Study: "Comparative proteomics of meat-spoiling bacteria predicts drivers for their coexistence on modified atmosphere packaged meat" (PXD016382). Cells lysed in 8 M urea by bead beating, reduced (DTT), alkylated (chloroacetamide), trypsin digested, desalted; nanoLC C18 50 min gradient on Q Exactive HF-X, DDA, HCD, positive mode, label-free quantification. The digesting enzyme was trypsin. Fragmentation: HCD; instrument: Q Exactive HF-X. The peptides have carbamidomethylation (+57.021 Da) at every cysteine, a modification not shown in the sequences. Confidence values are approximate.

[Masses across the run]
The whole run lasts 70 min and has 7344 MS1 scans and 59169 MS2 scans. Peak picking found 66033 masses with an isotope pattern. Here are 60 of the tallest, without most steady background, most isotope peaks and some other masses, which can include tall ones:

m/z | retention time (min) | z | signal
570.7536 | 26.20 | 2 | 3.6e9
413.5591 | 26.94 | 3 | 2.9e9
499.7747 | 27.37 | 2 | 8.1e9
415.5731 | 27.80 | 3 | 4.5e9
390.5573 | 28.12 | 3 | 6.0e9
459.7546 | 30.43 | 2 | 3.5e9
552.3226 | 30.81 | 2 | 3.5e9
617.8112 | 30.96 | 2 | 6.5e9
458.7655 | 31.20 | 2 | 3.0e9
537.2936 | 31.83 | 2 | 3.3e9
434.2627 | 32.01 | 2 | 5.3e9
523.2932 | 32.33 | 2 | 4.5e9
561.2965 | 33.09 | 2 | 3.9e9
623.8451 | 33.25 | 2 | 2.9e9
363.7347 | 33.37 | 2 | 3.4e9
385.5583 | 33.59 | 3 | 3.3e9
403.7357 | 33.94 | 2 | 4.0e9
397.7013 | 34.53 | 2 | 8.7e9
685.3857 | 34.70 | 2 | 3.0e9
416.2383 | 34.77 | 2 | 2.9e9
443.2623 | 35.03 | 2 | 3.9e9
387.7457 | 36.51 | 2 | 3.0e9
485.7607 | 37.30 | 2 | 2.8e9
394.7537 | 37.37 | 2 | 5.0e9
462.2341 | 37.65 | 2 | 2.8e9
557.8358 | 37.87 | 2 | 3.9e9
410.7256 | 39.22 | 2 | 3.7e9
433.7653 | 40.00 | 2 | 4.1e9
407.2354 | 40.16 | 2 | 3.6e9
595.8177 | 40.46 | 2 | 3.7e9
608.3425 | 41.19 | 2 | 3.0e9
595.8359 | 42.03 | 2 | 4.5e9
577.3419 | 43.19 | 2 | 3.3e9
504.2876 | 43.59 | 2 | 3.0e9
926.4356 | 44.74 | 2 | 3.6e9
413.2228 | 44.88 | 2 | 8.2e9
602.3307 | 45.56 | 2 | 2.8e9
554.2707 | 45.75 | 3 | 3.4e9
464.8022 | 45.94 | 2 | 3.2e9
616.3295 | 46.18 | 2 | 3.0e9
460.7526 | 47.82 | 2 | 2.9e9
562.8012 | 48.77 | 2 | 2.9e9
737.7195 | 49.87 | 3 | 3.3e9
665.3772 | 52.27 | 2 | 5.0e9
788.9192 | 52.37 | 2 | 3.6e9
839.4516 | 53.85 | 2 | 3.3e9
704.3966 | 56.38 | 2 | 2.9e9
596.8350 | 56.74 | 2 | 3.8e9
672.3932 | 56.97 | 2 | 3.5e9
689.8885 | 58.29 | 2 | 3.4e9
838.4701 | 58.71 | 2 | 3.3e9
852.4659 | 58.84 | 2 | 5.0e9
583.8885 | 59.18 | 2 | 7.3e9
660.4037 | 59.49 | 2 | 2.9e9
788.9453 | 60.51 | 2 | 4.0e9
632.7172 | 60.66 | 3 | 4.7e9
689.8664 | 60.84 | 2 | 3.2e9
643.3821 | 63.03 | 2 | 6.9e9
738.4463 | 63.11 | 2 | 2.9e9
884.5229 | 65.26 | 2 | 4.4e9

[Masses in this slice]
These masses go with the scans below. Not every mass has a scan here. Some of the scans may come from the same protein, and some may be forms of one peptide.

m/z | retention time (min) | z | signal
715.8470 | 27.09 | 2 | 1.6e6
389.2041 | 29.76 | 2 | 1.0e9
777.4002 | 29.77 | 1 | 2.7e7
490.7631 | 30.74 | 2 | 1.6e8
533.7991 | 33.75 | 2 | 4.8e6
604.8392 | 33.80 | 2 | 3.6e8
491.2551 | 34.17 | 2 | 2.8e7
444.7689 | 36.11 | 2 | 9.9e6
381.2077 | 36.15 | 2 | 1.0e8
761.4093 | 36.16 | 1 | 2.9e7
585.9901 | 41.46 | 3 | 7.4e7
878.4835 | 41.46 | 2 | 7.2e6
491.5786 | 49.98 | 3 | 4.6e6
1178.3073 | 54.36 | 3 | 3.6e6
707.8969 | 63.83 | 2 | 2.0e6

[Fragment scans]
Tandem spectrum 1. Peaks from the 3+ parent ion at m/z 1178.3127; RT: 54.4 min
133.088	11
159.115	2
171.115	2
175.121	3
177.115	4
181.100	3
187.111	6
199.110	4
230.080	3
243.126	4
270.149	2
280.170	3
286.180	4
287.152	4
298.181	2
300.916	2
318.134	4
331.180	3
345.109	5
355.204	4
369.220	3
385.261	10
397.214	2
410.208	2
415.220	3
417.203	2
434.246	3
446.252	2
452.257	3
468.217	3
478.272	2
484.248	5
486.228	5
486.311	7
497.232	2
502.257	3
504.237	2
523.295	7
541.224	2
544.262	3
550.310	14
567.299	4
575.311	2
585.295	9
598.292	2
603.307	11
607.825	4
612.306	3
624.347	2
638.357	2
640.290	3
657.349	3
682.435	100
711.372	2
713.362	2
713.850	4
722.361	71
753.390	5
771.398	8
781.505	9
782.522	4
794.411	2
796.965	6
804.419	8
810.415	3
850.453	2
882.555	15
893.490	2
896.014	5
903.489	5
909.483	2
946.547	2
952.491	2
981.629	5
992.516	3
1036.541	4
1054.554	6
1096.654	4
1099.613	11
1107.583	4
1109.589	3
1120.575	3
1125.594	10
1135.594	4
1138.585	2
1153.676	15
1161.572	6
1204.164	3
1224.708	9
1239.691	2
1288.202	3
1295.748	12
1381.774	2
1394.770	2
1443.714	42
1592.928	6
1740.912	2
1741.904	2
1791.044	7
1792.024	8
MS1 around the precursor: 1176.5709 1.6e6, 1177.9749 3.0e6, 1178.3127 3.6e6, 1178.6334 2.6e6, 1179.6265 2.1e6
Explained peaks:
m/z 175.121: y1 +R
m/z 385.261: y3 +PI
m/z 486.311: y4 +T
m/z 682.435: y6 +PV
m/z 781.505: y7 +V
m/z 882.555: y8 +T
m/z 981.629: y9 +V
m/z 1096.654: y10 +D
m/z 1153.676: y11 +G
m/z 1224.708: y12 +A
m/z 1295.748: y13 +A
m/z 1592.928: y16 +PTV
m/z 796.965: y16(2+)
m/z 1791.044: y18 +PT
m/z 896.014: y18(2+)
m/z 946.547: y19(2+) +T
m/z 187.111: b2 +SV
m/z 286.180: b3 +V
m/z 502.257: b5 +SE
m/z 603.307: b6 +T
m/z 771.398: b8 +PA
m/z 1054.554: b11 +PSV
m/z 1125.594: b12 +A
m/z 355.204: b4-H2O
m/z 484.248: b5-H2O
m/z 585.295: b6-H2O
m/z 753.390: b8-H2O
m/z 1036.541: b11-H2O
m/z 1107.583: b12-H2O
m/z 159.115: a2
m/z 575.311: a6
m/z 171.115: int. VA
m/z 181.100: int. TP-H2O
m/z 199.110: int. TP
m/z 270.149: int. TPA
m/z 280.170: int. PTV-H2O
m/z 298.181: int. PTV
m/z 318.134: int. SET
m/z 369.220: int. VAPT
m/z 397.214: int. TPTP
m/z 417.203: int. VSET
m/z 452.257: int. PAPSV
m/z 523.295: int. PAPSVA
Matches:
1. SVVSETPAPSVAPTASASTPTPTVAAGDVTVPVTPIR isolated at M+2 - 0.99

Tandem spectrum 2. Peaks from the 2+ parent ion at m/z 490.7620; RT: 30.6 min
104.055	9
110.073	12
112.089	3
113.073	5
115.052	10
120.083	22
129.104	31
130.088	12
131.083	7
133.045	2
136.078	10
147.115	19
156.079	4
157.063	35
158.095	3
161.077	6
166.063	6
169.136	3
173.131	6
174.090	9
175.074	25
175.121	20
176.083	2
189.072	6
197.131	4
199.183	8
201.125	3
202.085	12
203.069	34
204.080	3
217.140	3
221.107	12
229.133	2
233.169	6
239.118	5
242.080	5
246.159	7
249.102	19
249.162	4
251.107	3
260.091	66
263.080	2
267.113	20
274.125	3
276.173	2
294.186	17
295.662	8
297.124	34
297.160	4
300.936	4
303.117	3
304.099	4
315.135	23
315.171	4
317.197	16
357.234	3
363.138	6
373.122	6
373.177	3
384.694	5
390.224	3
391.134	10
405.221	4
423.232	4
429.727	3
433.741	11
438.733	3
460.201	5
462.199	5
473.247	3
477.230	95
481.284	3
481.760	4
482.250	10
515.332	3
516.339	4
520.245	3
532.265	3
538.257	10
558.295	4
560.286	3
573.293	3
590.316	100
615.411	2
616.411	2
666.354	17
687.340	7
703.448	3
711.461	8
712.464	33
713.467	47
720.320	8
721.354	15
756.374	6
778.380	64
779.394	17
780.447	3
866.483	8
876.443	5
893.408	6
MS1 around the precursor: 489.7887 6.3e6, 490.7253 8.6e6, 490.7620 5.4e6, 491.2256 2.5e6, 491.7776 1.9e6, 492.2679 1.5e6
Explained peaks:
m/z 147.115: y1 +K
m/z 294.186: y2 +F
m/z 423.232: y3 +E
m/z 538.257: y4 +D
m/z 666.354: y5 +K
m/z 390.224: y6(2+) +I
m/z 433.741: y7(2+) +S
m/z 202.085: b2 +NS
m/z 315.171: b3 +I
m/z 558.295: b5 +KD
m/z 687.340: b6 +E
m/z 129.104: y1-H2O
m/z 130.088: y1-NH3
m/z 276.173: y2-H2O
m/z 405.221: y3-H2O
m/z 520.245: y4-H2O
m/z 297.160: b3-H2O
m/z 174.090: a2
m/z 481.760: parent-H2O(2+)
m/z 482.250: parent-NH3(2+)
m/z 120.083: F immonium
Matches:
1. NSIKDEFK - 0.99

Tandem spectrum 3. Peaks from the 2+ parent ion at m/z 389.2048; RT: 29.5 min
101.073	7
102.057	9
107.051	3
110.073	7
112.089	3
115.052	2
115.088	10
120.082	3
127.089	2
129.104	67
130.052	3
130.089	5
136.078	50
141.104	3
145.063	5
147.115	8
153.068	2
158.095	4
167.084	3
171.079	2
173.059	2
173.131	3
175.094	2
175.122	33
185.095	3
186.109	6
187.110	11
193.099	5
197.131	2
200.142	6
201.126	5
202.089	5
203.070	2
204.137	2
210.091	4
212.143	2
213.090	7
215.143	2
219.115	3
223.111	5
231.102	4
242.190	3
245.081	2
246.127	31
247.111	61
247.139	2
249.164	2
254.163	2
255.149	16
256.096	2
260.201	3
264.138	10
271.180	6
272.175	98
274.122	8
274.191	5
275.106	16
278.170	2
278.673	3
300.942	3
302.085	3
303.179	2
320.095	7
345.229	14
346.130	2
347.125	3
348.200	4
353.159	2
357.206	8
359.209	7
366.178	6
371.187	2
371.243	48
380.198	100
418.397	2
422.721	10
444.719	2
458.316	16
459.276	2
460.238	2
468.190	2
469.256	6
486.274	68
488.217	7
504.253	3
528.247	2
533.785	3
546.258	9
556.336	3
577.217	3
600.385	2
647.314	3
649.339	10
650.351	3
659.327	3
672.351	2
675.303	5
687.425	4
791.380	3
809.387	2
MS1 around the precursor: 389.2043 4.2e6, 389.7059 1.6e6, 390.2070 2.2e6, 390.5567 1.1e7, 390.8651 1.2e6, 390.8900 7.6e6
Explained peaks:
m/z 175.122: y1 +R
m/z 274.191: y2 +V
m/z 345.229: y3 +A
m/z 458.316: y4 +I
m/z 303.179: y5(2+) +M[+15.9949]
m/z 173.059: b2 +DG
m/z 320.095: b3 +M[+15.9949]
m/z 158.095: y1-NH3
m/z 271.180: y5-CH4SO(2+)
m/z 256.096: b3-CH4SO
m/z 302.085: b3-H2O
m/z 145.063: a2
m/z 357.206: parent-CH4SO(2+)
m/z 380.198: parent-H2O(2+)
m/z 112.089: R-NH3 immonium
Matches:
1. DGM[+15.9949]IAVR - 0.99

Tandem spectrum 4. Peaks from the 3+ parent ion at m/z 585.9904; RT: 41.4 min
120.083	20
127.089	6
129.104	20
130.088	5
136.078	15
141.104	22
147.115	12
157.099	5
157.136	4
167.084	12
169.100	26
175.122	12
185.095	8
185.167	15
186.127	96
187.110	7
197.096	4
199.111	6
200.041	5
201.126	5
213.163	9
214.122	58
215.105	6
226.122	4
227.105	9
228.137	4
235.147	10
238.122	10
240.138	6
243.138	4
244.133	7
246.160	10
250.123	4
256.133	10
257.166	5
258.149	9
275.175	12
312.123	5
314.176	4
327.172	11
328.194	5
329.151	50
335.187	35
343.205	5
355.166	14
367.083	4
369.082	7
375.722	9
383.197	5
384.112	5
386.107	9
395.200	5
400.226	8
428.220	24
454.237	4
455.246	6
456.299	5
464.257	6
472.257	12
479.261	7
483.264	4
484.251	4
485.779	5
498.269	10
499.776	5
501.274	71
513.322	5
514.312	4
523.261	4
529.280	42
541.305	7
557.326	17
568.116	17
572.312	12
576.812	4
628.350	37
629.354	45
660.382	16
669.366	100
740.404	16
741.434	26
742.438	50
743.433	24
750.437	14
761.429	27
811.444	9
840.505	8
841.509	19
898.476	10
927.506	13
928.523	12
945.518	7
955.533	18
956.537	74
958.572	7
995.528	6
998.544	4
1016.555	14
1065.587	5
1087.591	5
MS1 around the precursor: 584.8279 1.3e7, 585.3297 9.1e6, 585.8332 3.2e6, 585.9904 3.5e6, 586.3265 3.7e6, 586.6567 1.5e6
Explained peaks:
m/z 147.115: y1 +K
m/z 275.175: y2 +Q
m/z 501.274: y4 +PE
m/z 572.312: y5 +A
m/z 669.366: y6 +P
m/z 335.187: y6(2+)
m/z 740.404: y7 +A
m/z 811.444: y8 +A
m/z 898.476: y9 +S
m/z 995.528: y10 +P
m/z 498.269: y10(2+)
m/z 244.133: b2 +KD
m/z 343.205: b3 +V
m/z 660.382: b6 +LGF
m/z 761.429: b7 +T
m/z 945.518: b9 +PS
m/z 1016.555: b10 +A
m/z 1087.591: b11 +A
m/z 628.350: b13(2+) +PA
m/z 129.104: y1-H2O
m/z 130.088: y1-NH3
m/z 257.166: y2-H2O
m/z 258.149: y2-NH3
m/z 483.264: y4-H2O
m/z 484.251: y4-NH3
m/z 226.122: b2-H2O
m/z 227.105: b2-NH3
m/z 927.506: b9-H2O
m/z 464.257: b9-H2O(2+)
m/z 998.544: b10-H2O
m/z 499.776: b10-H2O(2+)
m/z 238.122: int. PSA-H2O
m/z 240.138: int. AAP
m/z 256.133: int. PSA
m/z 327.172: int. PSAA
m/z 328.194: int. DVL
m/z 355.166: int. PEQ
m/z 395.200: int. PAPE
m/z 523.261: int. PAPEQ
m/z 120.083: F immonium
Matches:
1. KDVLGFTPSAAPAPEQK - 0.98
Further peaks fit a co-eluting peptide: NVDVIVGPEAR, charge 2, m/z 584.83; its peaks: y1 175.122, b2 214.122, y2 246.160, b3 329.151, b4 428.220, y4 472.257, y5 529.280, b5 541.305, y7 741.434, y8 840.505, y9 955.533

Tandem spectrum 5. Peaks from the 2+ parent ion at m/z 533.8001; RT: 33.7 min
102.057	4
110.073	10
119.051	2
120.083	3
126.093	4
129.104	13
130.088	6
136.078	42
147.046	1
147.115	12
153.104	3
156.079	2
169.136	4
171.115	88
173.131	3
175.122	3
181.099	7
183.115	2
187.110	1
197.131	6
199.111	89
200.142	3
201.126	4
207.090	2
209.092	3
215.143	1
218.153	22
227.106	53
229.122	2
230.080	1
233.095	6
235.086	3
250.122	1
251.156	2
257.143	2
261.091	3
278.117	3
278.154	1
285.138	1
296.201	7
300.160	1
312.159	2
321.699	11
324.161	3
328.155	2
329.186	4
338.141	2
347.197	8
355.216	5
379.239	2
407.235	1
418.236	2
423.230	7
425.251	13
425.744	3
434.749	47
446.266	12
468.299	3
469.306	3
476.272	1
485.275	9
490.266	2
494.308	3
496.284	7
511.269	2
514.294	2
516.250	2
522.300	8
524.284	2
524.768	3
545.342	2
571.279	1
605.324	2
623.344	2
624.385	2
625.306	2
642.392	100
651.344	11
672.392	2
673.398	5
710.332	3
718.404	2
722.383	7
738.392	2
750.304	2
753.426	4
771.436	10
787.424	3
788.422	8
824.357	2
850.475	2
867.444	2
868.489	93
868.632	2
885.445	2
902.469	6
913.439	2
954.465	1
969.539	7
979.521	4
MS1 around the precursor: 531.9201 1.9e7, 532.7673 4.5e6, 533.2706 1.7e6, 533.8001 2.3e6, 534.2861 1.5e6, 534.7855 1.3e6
Explained peaks:
m/z 147.115: y1 +K
m/z 218.153: y2 +A
m/z 347.197: y3 +E
m/z 446.266: y4 +V
m/z 545.342: y5 +V
m/z 642.392: y6 +P
m/z 321.699: y6(2+)
m/z 771.436: y7 +E
m/z 868.489: y8 +P
m/z 434.749: y8(2+)
m/z 969.539: y9 +T
m/z 485.275: y9(2+)
m/z 199.111: b2 +PT
m/z 129.104: y1-H2O
m/z 130.088: y1-NH3
m/z 200.142: y2-H2O
m/z 201.126: y2-NH3
m/z 329.186: y3-H2O
m/z 624.385: y6-H2O
m/z 753.426: y7-H2O
m/z 850.475: y8-H2O
m/z 425.744: y8-H2O(2+)
m/z 476.272: y9-H2O(2+)
m/z 181.099: b2-H2O
m/z 278.154: b3-H2O
m/z 902.469: b9-H2O
m/z 171.115: a2
m/z 169.136: int. PV-CO
m/z 197.131: int. PV
m/z 227.106: int. PE
m/z 229.122: int. VE
m/z 296.201: int. PVV
m/z 300.160: int. VEA
m/z 324.161: int. PEP
m/z 328.155: int. TPE
m/z 423.230: int. PEPV
m/z 496.284: int. PVVEA
m/z 522.300: int. PEPVV
m/z 651.344: int. PEPVVE
m/z 102.057: E immonium
Matches:
1. PTPEPVVEAK - 0.99

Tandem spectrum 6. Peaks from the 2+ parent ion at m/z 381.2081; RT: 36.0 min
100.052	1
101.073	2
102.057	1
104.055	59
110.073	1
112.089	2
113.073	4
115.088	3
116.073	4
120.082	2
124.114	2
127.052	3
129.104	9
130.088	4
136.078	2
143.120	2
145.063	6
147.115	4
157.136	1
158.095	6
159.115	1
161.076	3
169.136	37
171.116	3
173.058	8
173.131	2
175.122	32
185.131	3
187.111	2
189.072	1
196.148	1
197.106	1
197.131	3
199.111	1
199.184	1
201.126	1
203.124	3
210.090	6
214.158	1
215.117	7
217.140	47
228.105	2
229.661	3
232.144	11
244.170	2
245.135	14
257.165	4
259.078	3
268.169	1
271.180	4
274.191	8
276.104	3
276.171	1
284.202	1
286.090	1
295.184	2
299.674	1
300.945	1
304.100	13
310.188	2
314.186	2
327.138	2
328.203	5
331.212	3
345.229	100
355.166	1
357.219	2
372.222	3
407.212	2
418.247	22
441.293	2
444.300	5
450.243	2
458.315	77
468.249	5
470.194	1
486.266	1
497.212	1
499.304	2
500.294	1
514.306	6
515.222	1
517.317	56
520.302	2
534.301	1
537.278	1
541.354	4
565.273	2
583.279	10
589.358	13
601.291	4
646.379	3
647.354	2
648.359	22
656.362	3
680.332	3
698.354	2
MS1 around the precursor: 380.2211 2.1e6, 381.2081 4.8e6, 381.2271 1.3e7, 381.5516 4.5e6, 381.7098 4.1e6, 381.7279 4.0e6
Relative to scan 3, the neutral mass is about 15.99 Da lighter. The peaks in common include that scan's b2, y1, y2, y3 and y4. Moved by the same mass, divided by the ion's charge: scan 3's b3 to 304.100, y5(2+) to 295.184.
Explained peaks:
m/z 175.122: y1 +R
m/z 274.191: y2 +V
m/z 345.229: y3 +A
m/z 458.315: y4 +I
m/z 229.661: y4(2+)
m/z 589.358: y5 +M
m/z 295.184: y5(2+)
m/z 646.379: y6 +G
m/z 173.058: b2 +DG
m/z 304.100: b3 +M
m/z 158.095: y1-NH3
m/z 257.165: y2-NH3
m/z 328.203: y3-NH3
m/z 441.293: y4-NH3
m/z 286.090: b3-H2O
m/z 145.063: a2
m/z 276.104: a3
m/z 143.120: int. AV-CO
m/z 157.136: int. IA-CO
m/z 161.076: int. GM-CO
m/z 171.116: int. AV
m/z 185.131: int. IA
m/z 189.072: int. GM
m/z 217.140: int. MI-CO
m/z 245.135: int. MI
m/z 284.202: int. IAV
m/z 104.055: M immonium
m/z 112.089: R-NH3 immonium
Matches:
1. DGMIAVR - 0.99

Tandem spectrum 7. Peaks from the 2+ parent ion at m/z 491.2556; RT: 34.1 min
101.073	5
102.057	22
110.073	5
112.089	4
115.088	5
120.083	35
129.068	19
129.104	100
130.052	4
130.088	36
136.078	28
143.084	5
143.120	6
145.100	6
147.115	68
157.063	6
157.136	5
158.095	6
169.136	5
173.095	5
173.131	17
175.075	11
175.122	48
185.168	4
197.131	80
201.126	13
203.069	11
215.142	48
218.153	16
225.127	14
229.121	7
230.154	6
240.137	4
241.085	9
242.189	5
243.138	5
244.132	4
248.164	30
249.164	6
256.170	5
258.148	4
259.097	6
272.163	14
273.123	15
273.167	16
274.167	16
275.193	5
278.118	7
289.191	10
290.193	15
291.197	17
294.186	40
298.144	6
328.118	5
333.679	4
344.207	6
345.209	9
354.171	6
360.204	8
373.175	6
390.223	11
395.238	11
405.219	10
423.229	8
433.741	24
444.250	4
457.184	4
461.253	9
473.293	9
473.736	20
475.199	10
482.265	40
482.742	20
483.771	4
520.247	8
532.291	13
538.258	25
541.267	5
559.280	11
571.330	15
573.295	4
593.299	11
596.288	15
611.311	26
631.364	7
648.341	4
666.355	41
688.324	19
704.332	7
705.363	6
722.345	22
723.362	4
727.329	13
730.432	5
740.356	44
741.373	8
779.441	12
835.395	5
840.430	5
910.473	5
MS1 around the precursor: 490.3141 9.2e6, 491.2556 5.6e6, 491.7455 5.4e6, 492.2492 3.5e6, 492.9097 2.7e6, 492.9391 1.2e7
Relative to scan 2, this peptide measures about 0.99 Da heavier. The peaks in common include scan 2's y1, y2, y3, y4, y5, y6(2+) and y7(2+). Shifted by that mass: that scan's b2 to 203.069, b5 to 559.280, b6 to 688.324.
Explained peaks:
m/z 147.115: y1 +K
m/z 294.186: y2 +F
m/z 423.229: y3 +E
m/z 538.258: y4 +D
m/z 666.355: y5 +K
m/z 333.679: y5(2+)
m/z 779.441: y6 +I
m/z 390.223: y6(2+)
m/z 433.741: y7(2+) +S
m/z 203.069: b2 +N[+0.9840]S
m/z 444.250: b4 +IK
m/z 559.280: b5 +D
m/z 688.324: b6 +E
m/z 835.395: b7 +F
m/z 129.104: y1-H2O
m/z 130.088: y1-NH3
m/z 405.219: y3-H2O
m/z 520.247: y4-H2O
m/z 648.341: y5-H2O
m/z 298.144: b3-H2O
m/z 541.267: b5-H2O
m/z 175.075: a2
m/z 482.742: parent-NH3(2+)
m/z 373.175: int. KDE
m/z 102.057: E immonium
m/z 120.083: F immonium
Matches:
1. N[+0.9840]SIKDEFK - 0.99

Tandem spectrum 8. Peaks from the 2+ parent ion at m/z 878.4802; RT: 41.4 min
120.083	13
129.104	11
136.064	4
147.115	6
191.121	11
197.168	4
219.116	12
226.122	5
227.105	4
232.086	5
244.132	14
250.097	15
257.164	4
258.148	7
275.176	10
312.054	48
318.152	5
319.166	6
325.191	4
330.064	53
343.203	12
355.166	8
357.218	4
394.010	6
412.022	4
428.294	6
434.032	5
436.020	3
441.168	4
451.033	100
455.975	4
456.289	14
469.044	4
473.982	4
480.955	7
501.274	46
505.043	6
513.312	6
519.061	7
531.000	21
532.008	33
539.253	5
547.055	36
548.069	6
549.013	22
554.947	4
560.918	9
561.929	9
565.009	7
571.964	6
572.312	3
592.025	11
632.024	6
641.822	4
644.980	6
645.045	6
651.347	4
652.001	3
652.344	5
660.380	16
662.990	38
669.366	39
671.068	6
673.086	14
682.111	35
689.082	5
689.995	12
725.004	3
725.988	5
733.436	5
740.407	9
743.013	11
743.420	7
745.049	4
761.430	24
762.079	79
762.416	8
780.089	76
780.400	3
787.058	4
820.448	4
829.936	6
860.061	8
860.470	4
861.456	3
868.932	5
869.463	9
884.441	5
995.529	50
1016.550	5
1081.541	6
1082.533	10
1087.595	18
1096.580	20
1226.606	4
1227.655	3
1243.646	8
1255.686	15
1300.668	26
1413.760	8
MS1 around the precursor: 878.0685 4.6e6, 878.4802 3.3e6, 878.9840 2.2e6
The same neutral mass as scan 4, in a different charge state and at about the same time. Shared peaks include scan 4's b11, y1, y2, y4, y5, y6, y7 and y10.
Explained peaks:
m/z 147.115: y1 +K
m/z 275.176: y2 +Q
m/z 501.274: y4 +PE
m/z 572.312: y5 +A
m/z 669.366: y6 +P
m/z 740.407: y7 +A
m/z 995.529: y10 +PSA
m/z 1096.580: y11 +T
m/z 1243.646: y12 +F
m/z 1300.668: y13 +G
m/z 1413.760: y14 +L
m/z 244.132: b2 +KD
m/z 343.203: b3 +V
m/z 456.289: b4 +L
m/z 513.312: b5 +G
m/z 660.380: b6 +F
m/z 761.430: b7 +T
m/z 1016.550: b10 +PSA
m/z 1087.595: b11 +A
m/z 1255.686: b13 +PA
m/z 129.104: y1-H2O
m/z 257.164: y2-H2O
m/z 258.148: y2-NH3
m/z 652.344: y6-NH3
m/z 226.122: b2-H2O
m/z 227.105: b2-NH3
m/z 325.191: b3-H2O
m/z 743.420: b7-H2O
m/z 428.294: a4
m/z 733.436: a7
m/z 355.166: int. PEQ
m/z 120.083: F immonium
Matches:
1. KDVLGFTPSAAPAPEQK - 0.99

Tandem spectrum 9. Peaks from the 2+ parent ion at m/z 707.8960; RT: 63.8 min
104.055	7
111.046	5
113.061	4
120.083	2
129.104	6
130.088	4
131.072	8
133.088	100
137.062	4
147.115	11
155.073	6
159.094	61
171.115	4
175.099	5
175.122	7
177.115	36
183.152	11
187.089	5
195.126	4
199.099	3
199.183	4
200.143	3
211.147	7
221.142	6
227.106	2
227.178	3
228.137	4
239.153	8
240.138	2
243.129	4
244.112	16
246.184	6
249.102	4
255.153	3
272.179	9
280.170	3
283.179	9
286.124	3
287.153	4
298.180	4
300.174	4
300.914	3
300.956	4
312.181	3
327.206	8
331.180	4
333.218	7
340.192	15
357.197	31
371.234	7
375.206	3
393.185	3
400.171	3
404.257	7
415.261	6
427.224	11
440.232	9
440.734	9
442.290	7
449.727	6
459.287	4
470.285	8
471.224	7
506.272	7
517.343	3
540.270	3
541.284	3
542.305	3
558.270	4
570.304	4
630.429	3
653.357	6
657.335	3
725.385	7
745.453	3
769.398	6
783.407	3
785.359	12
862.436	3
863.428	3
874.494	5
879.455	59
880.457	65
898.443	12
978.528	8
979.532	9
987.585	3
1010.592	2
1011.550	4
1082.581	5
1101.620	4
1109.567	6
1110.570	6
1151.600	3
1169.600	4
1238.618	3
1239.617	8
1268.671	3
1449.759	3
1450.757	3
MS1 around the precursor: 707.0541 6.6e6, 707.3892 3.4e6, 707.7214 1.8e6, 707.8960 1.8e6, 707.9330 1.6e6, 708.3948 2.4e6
Explained peaks: no assignments
Matches: unassigned

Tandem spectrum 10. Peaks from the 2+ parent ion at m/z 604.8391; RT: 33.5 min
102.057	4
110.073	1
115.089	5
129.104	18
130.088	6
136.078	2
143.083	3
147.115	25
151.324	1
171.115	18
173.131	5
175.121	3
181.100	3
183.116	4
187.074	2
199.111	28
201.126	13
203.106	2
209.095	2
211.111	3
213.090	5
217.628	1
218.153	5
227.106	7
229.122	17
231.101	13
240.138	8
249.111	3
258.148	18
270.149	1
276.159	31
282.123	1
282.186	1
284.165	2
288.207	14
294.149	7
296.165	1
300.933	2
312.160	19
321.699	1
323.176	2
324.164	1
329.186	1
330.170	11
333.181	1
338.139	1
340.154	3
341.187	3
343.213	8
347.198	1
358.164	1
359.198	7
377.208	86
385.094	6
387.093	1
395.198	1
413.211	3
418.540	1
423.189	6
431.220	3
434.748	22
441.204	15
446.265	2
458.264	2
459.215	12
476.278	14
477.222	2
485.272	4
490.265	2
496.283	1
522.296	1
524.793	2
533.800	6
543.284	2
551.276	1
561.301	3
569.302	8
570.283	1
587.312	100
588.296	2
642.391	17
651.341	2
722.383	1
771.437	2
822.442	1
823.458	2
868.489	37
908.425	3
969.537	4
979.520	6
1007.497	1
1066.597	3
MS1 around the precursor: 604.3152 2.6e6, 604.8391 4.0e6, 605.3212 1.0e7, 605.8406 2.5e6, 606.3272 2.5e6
Compared with scan 5, this peptide measures about 142.08 Da heavier. Shared peaks include that scan's y4, y6, y6(2+), y7, y8, y8(2+), y9 and y9(2+). Moved by the same mass: scan 5's b2 to 341.187 (b4 here).
Explained peaks:
m/z 147.115: y1 +K
m/z 218.153: y2 +A
m/z 347.198: y3 +E
m/z 446.265: y4 +V
m/z 642.391: y6 +PV
m/z 321.699: y6(2+)
m/z 771.437: y7 +E
m/z 868.489: y8 +P
m/z 434.748: y8(2+)
m/z 969.537: y9 +T
m/z 485.272: y9(2+)
m/z 1066.597: y10 +P
m/z 533.800: y10(2+)
m/z 143.083: b2 +AA
m/z 240.138: b3 +P
m/z 341.187: b4 +T
m/z 129.104: y1-H2O
m/z 130.088: y1-NH3
m/z 201.126: y2-NH3
m/z 329.186: y3-H2O
m/z 330.170: y3-NH3
m/z 524.793: y10-H2O(2+)
m/z 323.176: b4-H2O
m/z 115.089: a2
m/z 270.149: int. APT
m/z 296.165: int. PTP
m/z 496.283: int. PVVEA
m/z 522.296: int. PEPVV
m/z 651.341: int. PEPVVE
m/z 102.057: E immonium
Matches:
1. AAPTPEPVVEAK - 0.99

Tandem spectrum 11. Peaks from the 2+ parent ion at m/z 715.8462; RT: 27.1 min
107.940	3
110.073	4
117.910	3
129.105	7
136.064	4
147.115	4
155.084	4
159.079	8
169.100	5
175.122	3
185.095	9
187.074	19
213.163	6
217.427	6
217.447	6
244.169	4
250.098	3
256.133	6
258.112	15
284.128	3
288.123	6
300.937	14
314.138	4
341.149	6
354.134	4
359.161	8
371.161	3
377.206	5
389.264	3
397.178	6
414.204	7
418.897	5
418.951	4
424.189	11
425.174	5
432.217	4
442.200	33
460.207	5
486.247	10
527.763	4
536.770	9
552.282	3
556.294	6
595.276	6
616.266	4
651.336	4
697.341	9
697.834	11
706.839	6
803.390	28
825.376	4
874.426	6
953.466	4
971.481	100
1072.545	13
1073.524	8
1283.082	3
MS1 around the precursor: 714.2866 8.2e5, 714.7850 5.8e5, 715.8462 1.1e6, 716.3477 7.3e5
Explained peaks:
m/z 147.115: y1 +K
m/z 377.206: y3 +TE
m/z 803.390: y7
m/z 874.426: y8 +A
m/z 971.481: y9 +P
m/z 486.247: y9(2+)
m/z 536.770: y10(2+) +T
m/z 187.074: b2 +GE
m/z 258.112: b3 +A
m/z 359.161: b4 +T
m/z 460.207: b5 +T
m/z 129.105: y1-H2O
m/z 953.466: y9-H2O
m/z 527.763: y10-H2O(2+)
m/z 341.149: b4-H2O
m/z 442.200: b5-H2O
m/z 159.079: a2
m/z 432.217: a5
m/z 706.839: parent-H2O(2+)
m/z 169.100: int. PA
m/z 595.276: int. PAPEAE
Matches:
1. GEATTPAPEAETEK - 0.99

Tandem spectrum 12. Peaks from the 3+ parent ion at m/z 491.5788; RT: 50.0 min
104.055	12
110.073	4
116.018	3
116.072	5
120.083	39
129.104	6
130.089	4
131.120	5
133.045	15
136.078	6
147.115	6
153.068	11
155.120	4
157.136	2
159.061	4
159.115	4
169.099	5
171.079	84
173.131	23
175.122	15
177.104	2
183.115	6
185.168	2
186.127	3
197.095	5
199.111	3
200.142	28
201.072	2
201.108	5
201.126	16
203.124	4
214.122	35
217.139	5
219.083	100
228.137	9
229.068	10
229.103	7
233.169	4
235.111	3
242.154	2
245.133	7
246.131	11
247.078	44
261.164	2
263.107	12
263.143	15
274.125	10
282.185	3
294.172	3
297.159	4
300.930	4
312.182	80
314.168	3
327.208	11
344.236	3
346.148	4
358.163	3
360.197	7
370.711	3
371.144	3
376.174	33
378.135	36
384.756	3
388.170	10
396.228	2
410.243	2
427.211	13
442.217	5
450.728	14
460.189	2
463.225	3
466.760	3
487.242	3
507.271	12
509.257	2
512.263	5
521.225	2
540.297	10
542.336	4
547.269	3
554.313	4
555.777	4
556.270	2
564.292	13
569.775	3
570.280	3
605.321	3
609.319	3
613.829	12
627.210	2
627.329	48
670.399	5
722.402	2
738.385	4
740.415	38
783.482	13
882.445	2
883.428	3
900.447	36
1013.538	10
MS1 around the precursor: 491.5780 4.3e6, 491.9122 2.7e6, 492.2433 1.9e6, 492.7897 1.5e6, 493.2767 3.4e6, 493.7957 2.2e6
Explained peaks:
m/z 175.122: y1 +R
m/z 312.182: y2 +H
m/z 427.211: y3 +D
m/z 540.297: y4 +I
m/z 627.329: y5 +S
m/z 314.168: y5(2+)
m/z 740.415: y6 +L
m/z 370.711: y6(2+)
m/z 900.447: y7 +C
m/z 450.728: y7(2+)
m/z 1013.538: y8 +L
m/z 507.271: y8(2+)
m/z 564.292: y9(2+) +N
m/z 613.829: y10(2+) +V
m/z 247.078: b2 +DM
m/z 346.148: b3 +V
m/z 460.189: b4 +N
m/z 294.172: y2-H2O
m/z 609.319: y5-H2O
m/z 722.402: y6-H2O
m/z 882.445: y7-H2O
m/z 883.428: y7-NH3
m/z 442.217: y7-NH3(2+)
m/z 555.777: y9-NH3(2+)
m/z 229.068: b2-H2O
m/z 219.083: a2
m/z 173.131: int. LS-CO
m/z 183.115: int. LS-H2O
m/z 186.127: int. VN-CO
m/z 200.142: int. NL-CO
m/z 201.126: int. LS
m/z 214.122: int. VN
m/z 228.137: int. NL
m/z 246.131: int. LC-CO
m/z 274.125: int. LC
m/z 327.208: int. VNL
m/z 388.170: int. NLC
m/z 487.242: int. VNLC
m/z 104.055: M immonium
m/z 110.073: H immonium
m/z 133.045: C(cam) immonium
Matches:
1. DMVNLCLSIDHR - 0.99

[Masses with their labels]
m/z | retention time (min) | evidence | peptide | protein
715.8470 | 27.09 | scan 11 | GEATTPAPEAETEK | Dihydrolipoamide acetyltransferase component of pyruvate dehydrogenase complex (A0A1D2L7B2)
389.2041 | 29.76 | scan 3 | DGM[+15.9949]IAVR | Dihydrolipoamide acetyltransferase component of pyruvate dehydrogenase complex (A0A1D2L7B2)
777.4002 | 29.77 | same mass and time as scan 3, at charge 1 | DGM[+15.9949]IAVR | Dihydrolipoamide acetyltransferase component of pyruvate dehydrogenase complex (A0A1D2L7B2)
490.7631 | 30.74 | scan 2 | NSIKDEFK | Dihydrolipoamide acetyltransferase component of pyruvate dehydrogenase complex (A0A1D2L7B2)
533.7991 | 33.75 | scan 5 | PTPEPVVEAK | Dihydrolipoamide acetyltransferase component of pyruvate dehydrogenase complex (A0A1D2L7B2)
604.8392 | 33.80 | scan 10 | AAPTPEPVVEAK | Dihydrolipoamide acetyltransferase component of pyruvate dehydrogenase complex (A0A1D2L7B2)
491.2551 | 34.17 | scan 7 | N[+0.9840]SIKDEFK | Dihydrolipoamide acetyltransferase component of pyruvate dehydrogenase complex (A0A1D2L7B2)
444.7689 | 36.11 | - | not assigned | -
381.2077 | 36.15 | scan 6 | DGMIAVR | Dihydrolipoamide acetyltransferase component of pyruvate dehydrogenase complex (A0A1D2L7B2)
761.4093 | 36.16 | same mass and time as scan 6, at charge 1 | DGMIAVR | Dihydrolipoamide acetyltransferase component of pyruvate dehydrogenase complex (A0A1D2L7B2)
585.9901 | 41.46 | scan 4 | KDVLGFTPSAAPAPEQK | Dihydrolipoamide acetyltransferase component of pyruvate dehydrogenase complex (A0A1D2L7B2)
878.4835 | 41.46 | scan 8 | KDVLGFTPSAAPAPEQK | Dihydrolipoamide acetyltransferase component of pyruvate dehydrogenase complex (A0A1D2L7B2)
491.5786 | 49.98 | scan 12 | DMVNLCLSIDHR | Dihydrolipoamide acetyltransferase component of pyruvate dehydrogenase complex (A0A1D2L7B2)
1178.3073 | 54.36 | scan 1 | SVVSETPAPSVAPTASASTPTPTVAAGDVTVPVTPIR isolated at M+2 | Dihydrolipoamide acetyltransferase component of pyruvate dehydrogenase complex (A0A1D2L7B2)
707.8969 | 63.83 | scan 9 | not assigned | -

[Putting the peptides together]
- Scans 1, 2, 3, 4, 5, 6, 7, 8, 10, 11 and 12: 8 peptides of Dihydrolipoamide acetyltransferase component of pyruvate dehydrogenase complex (CNY62_01960, A0A1D2L7B2). These scans cover residues 81-106, 156-209, 242-249 and 383-401 of its 430 residues.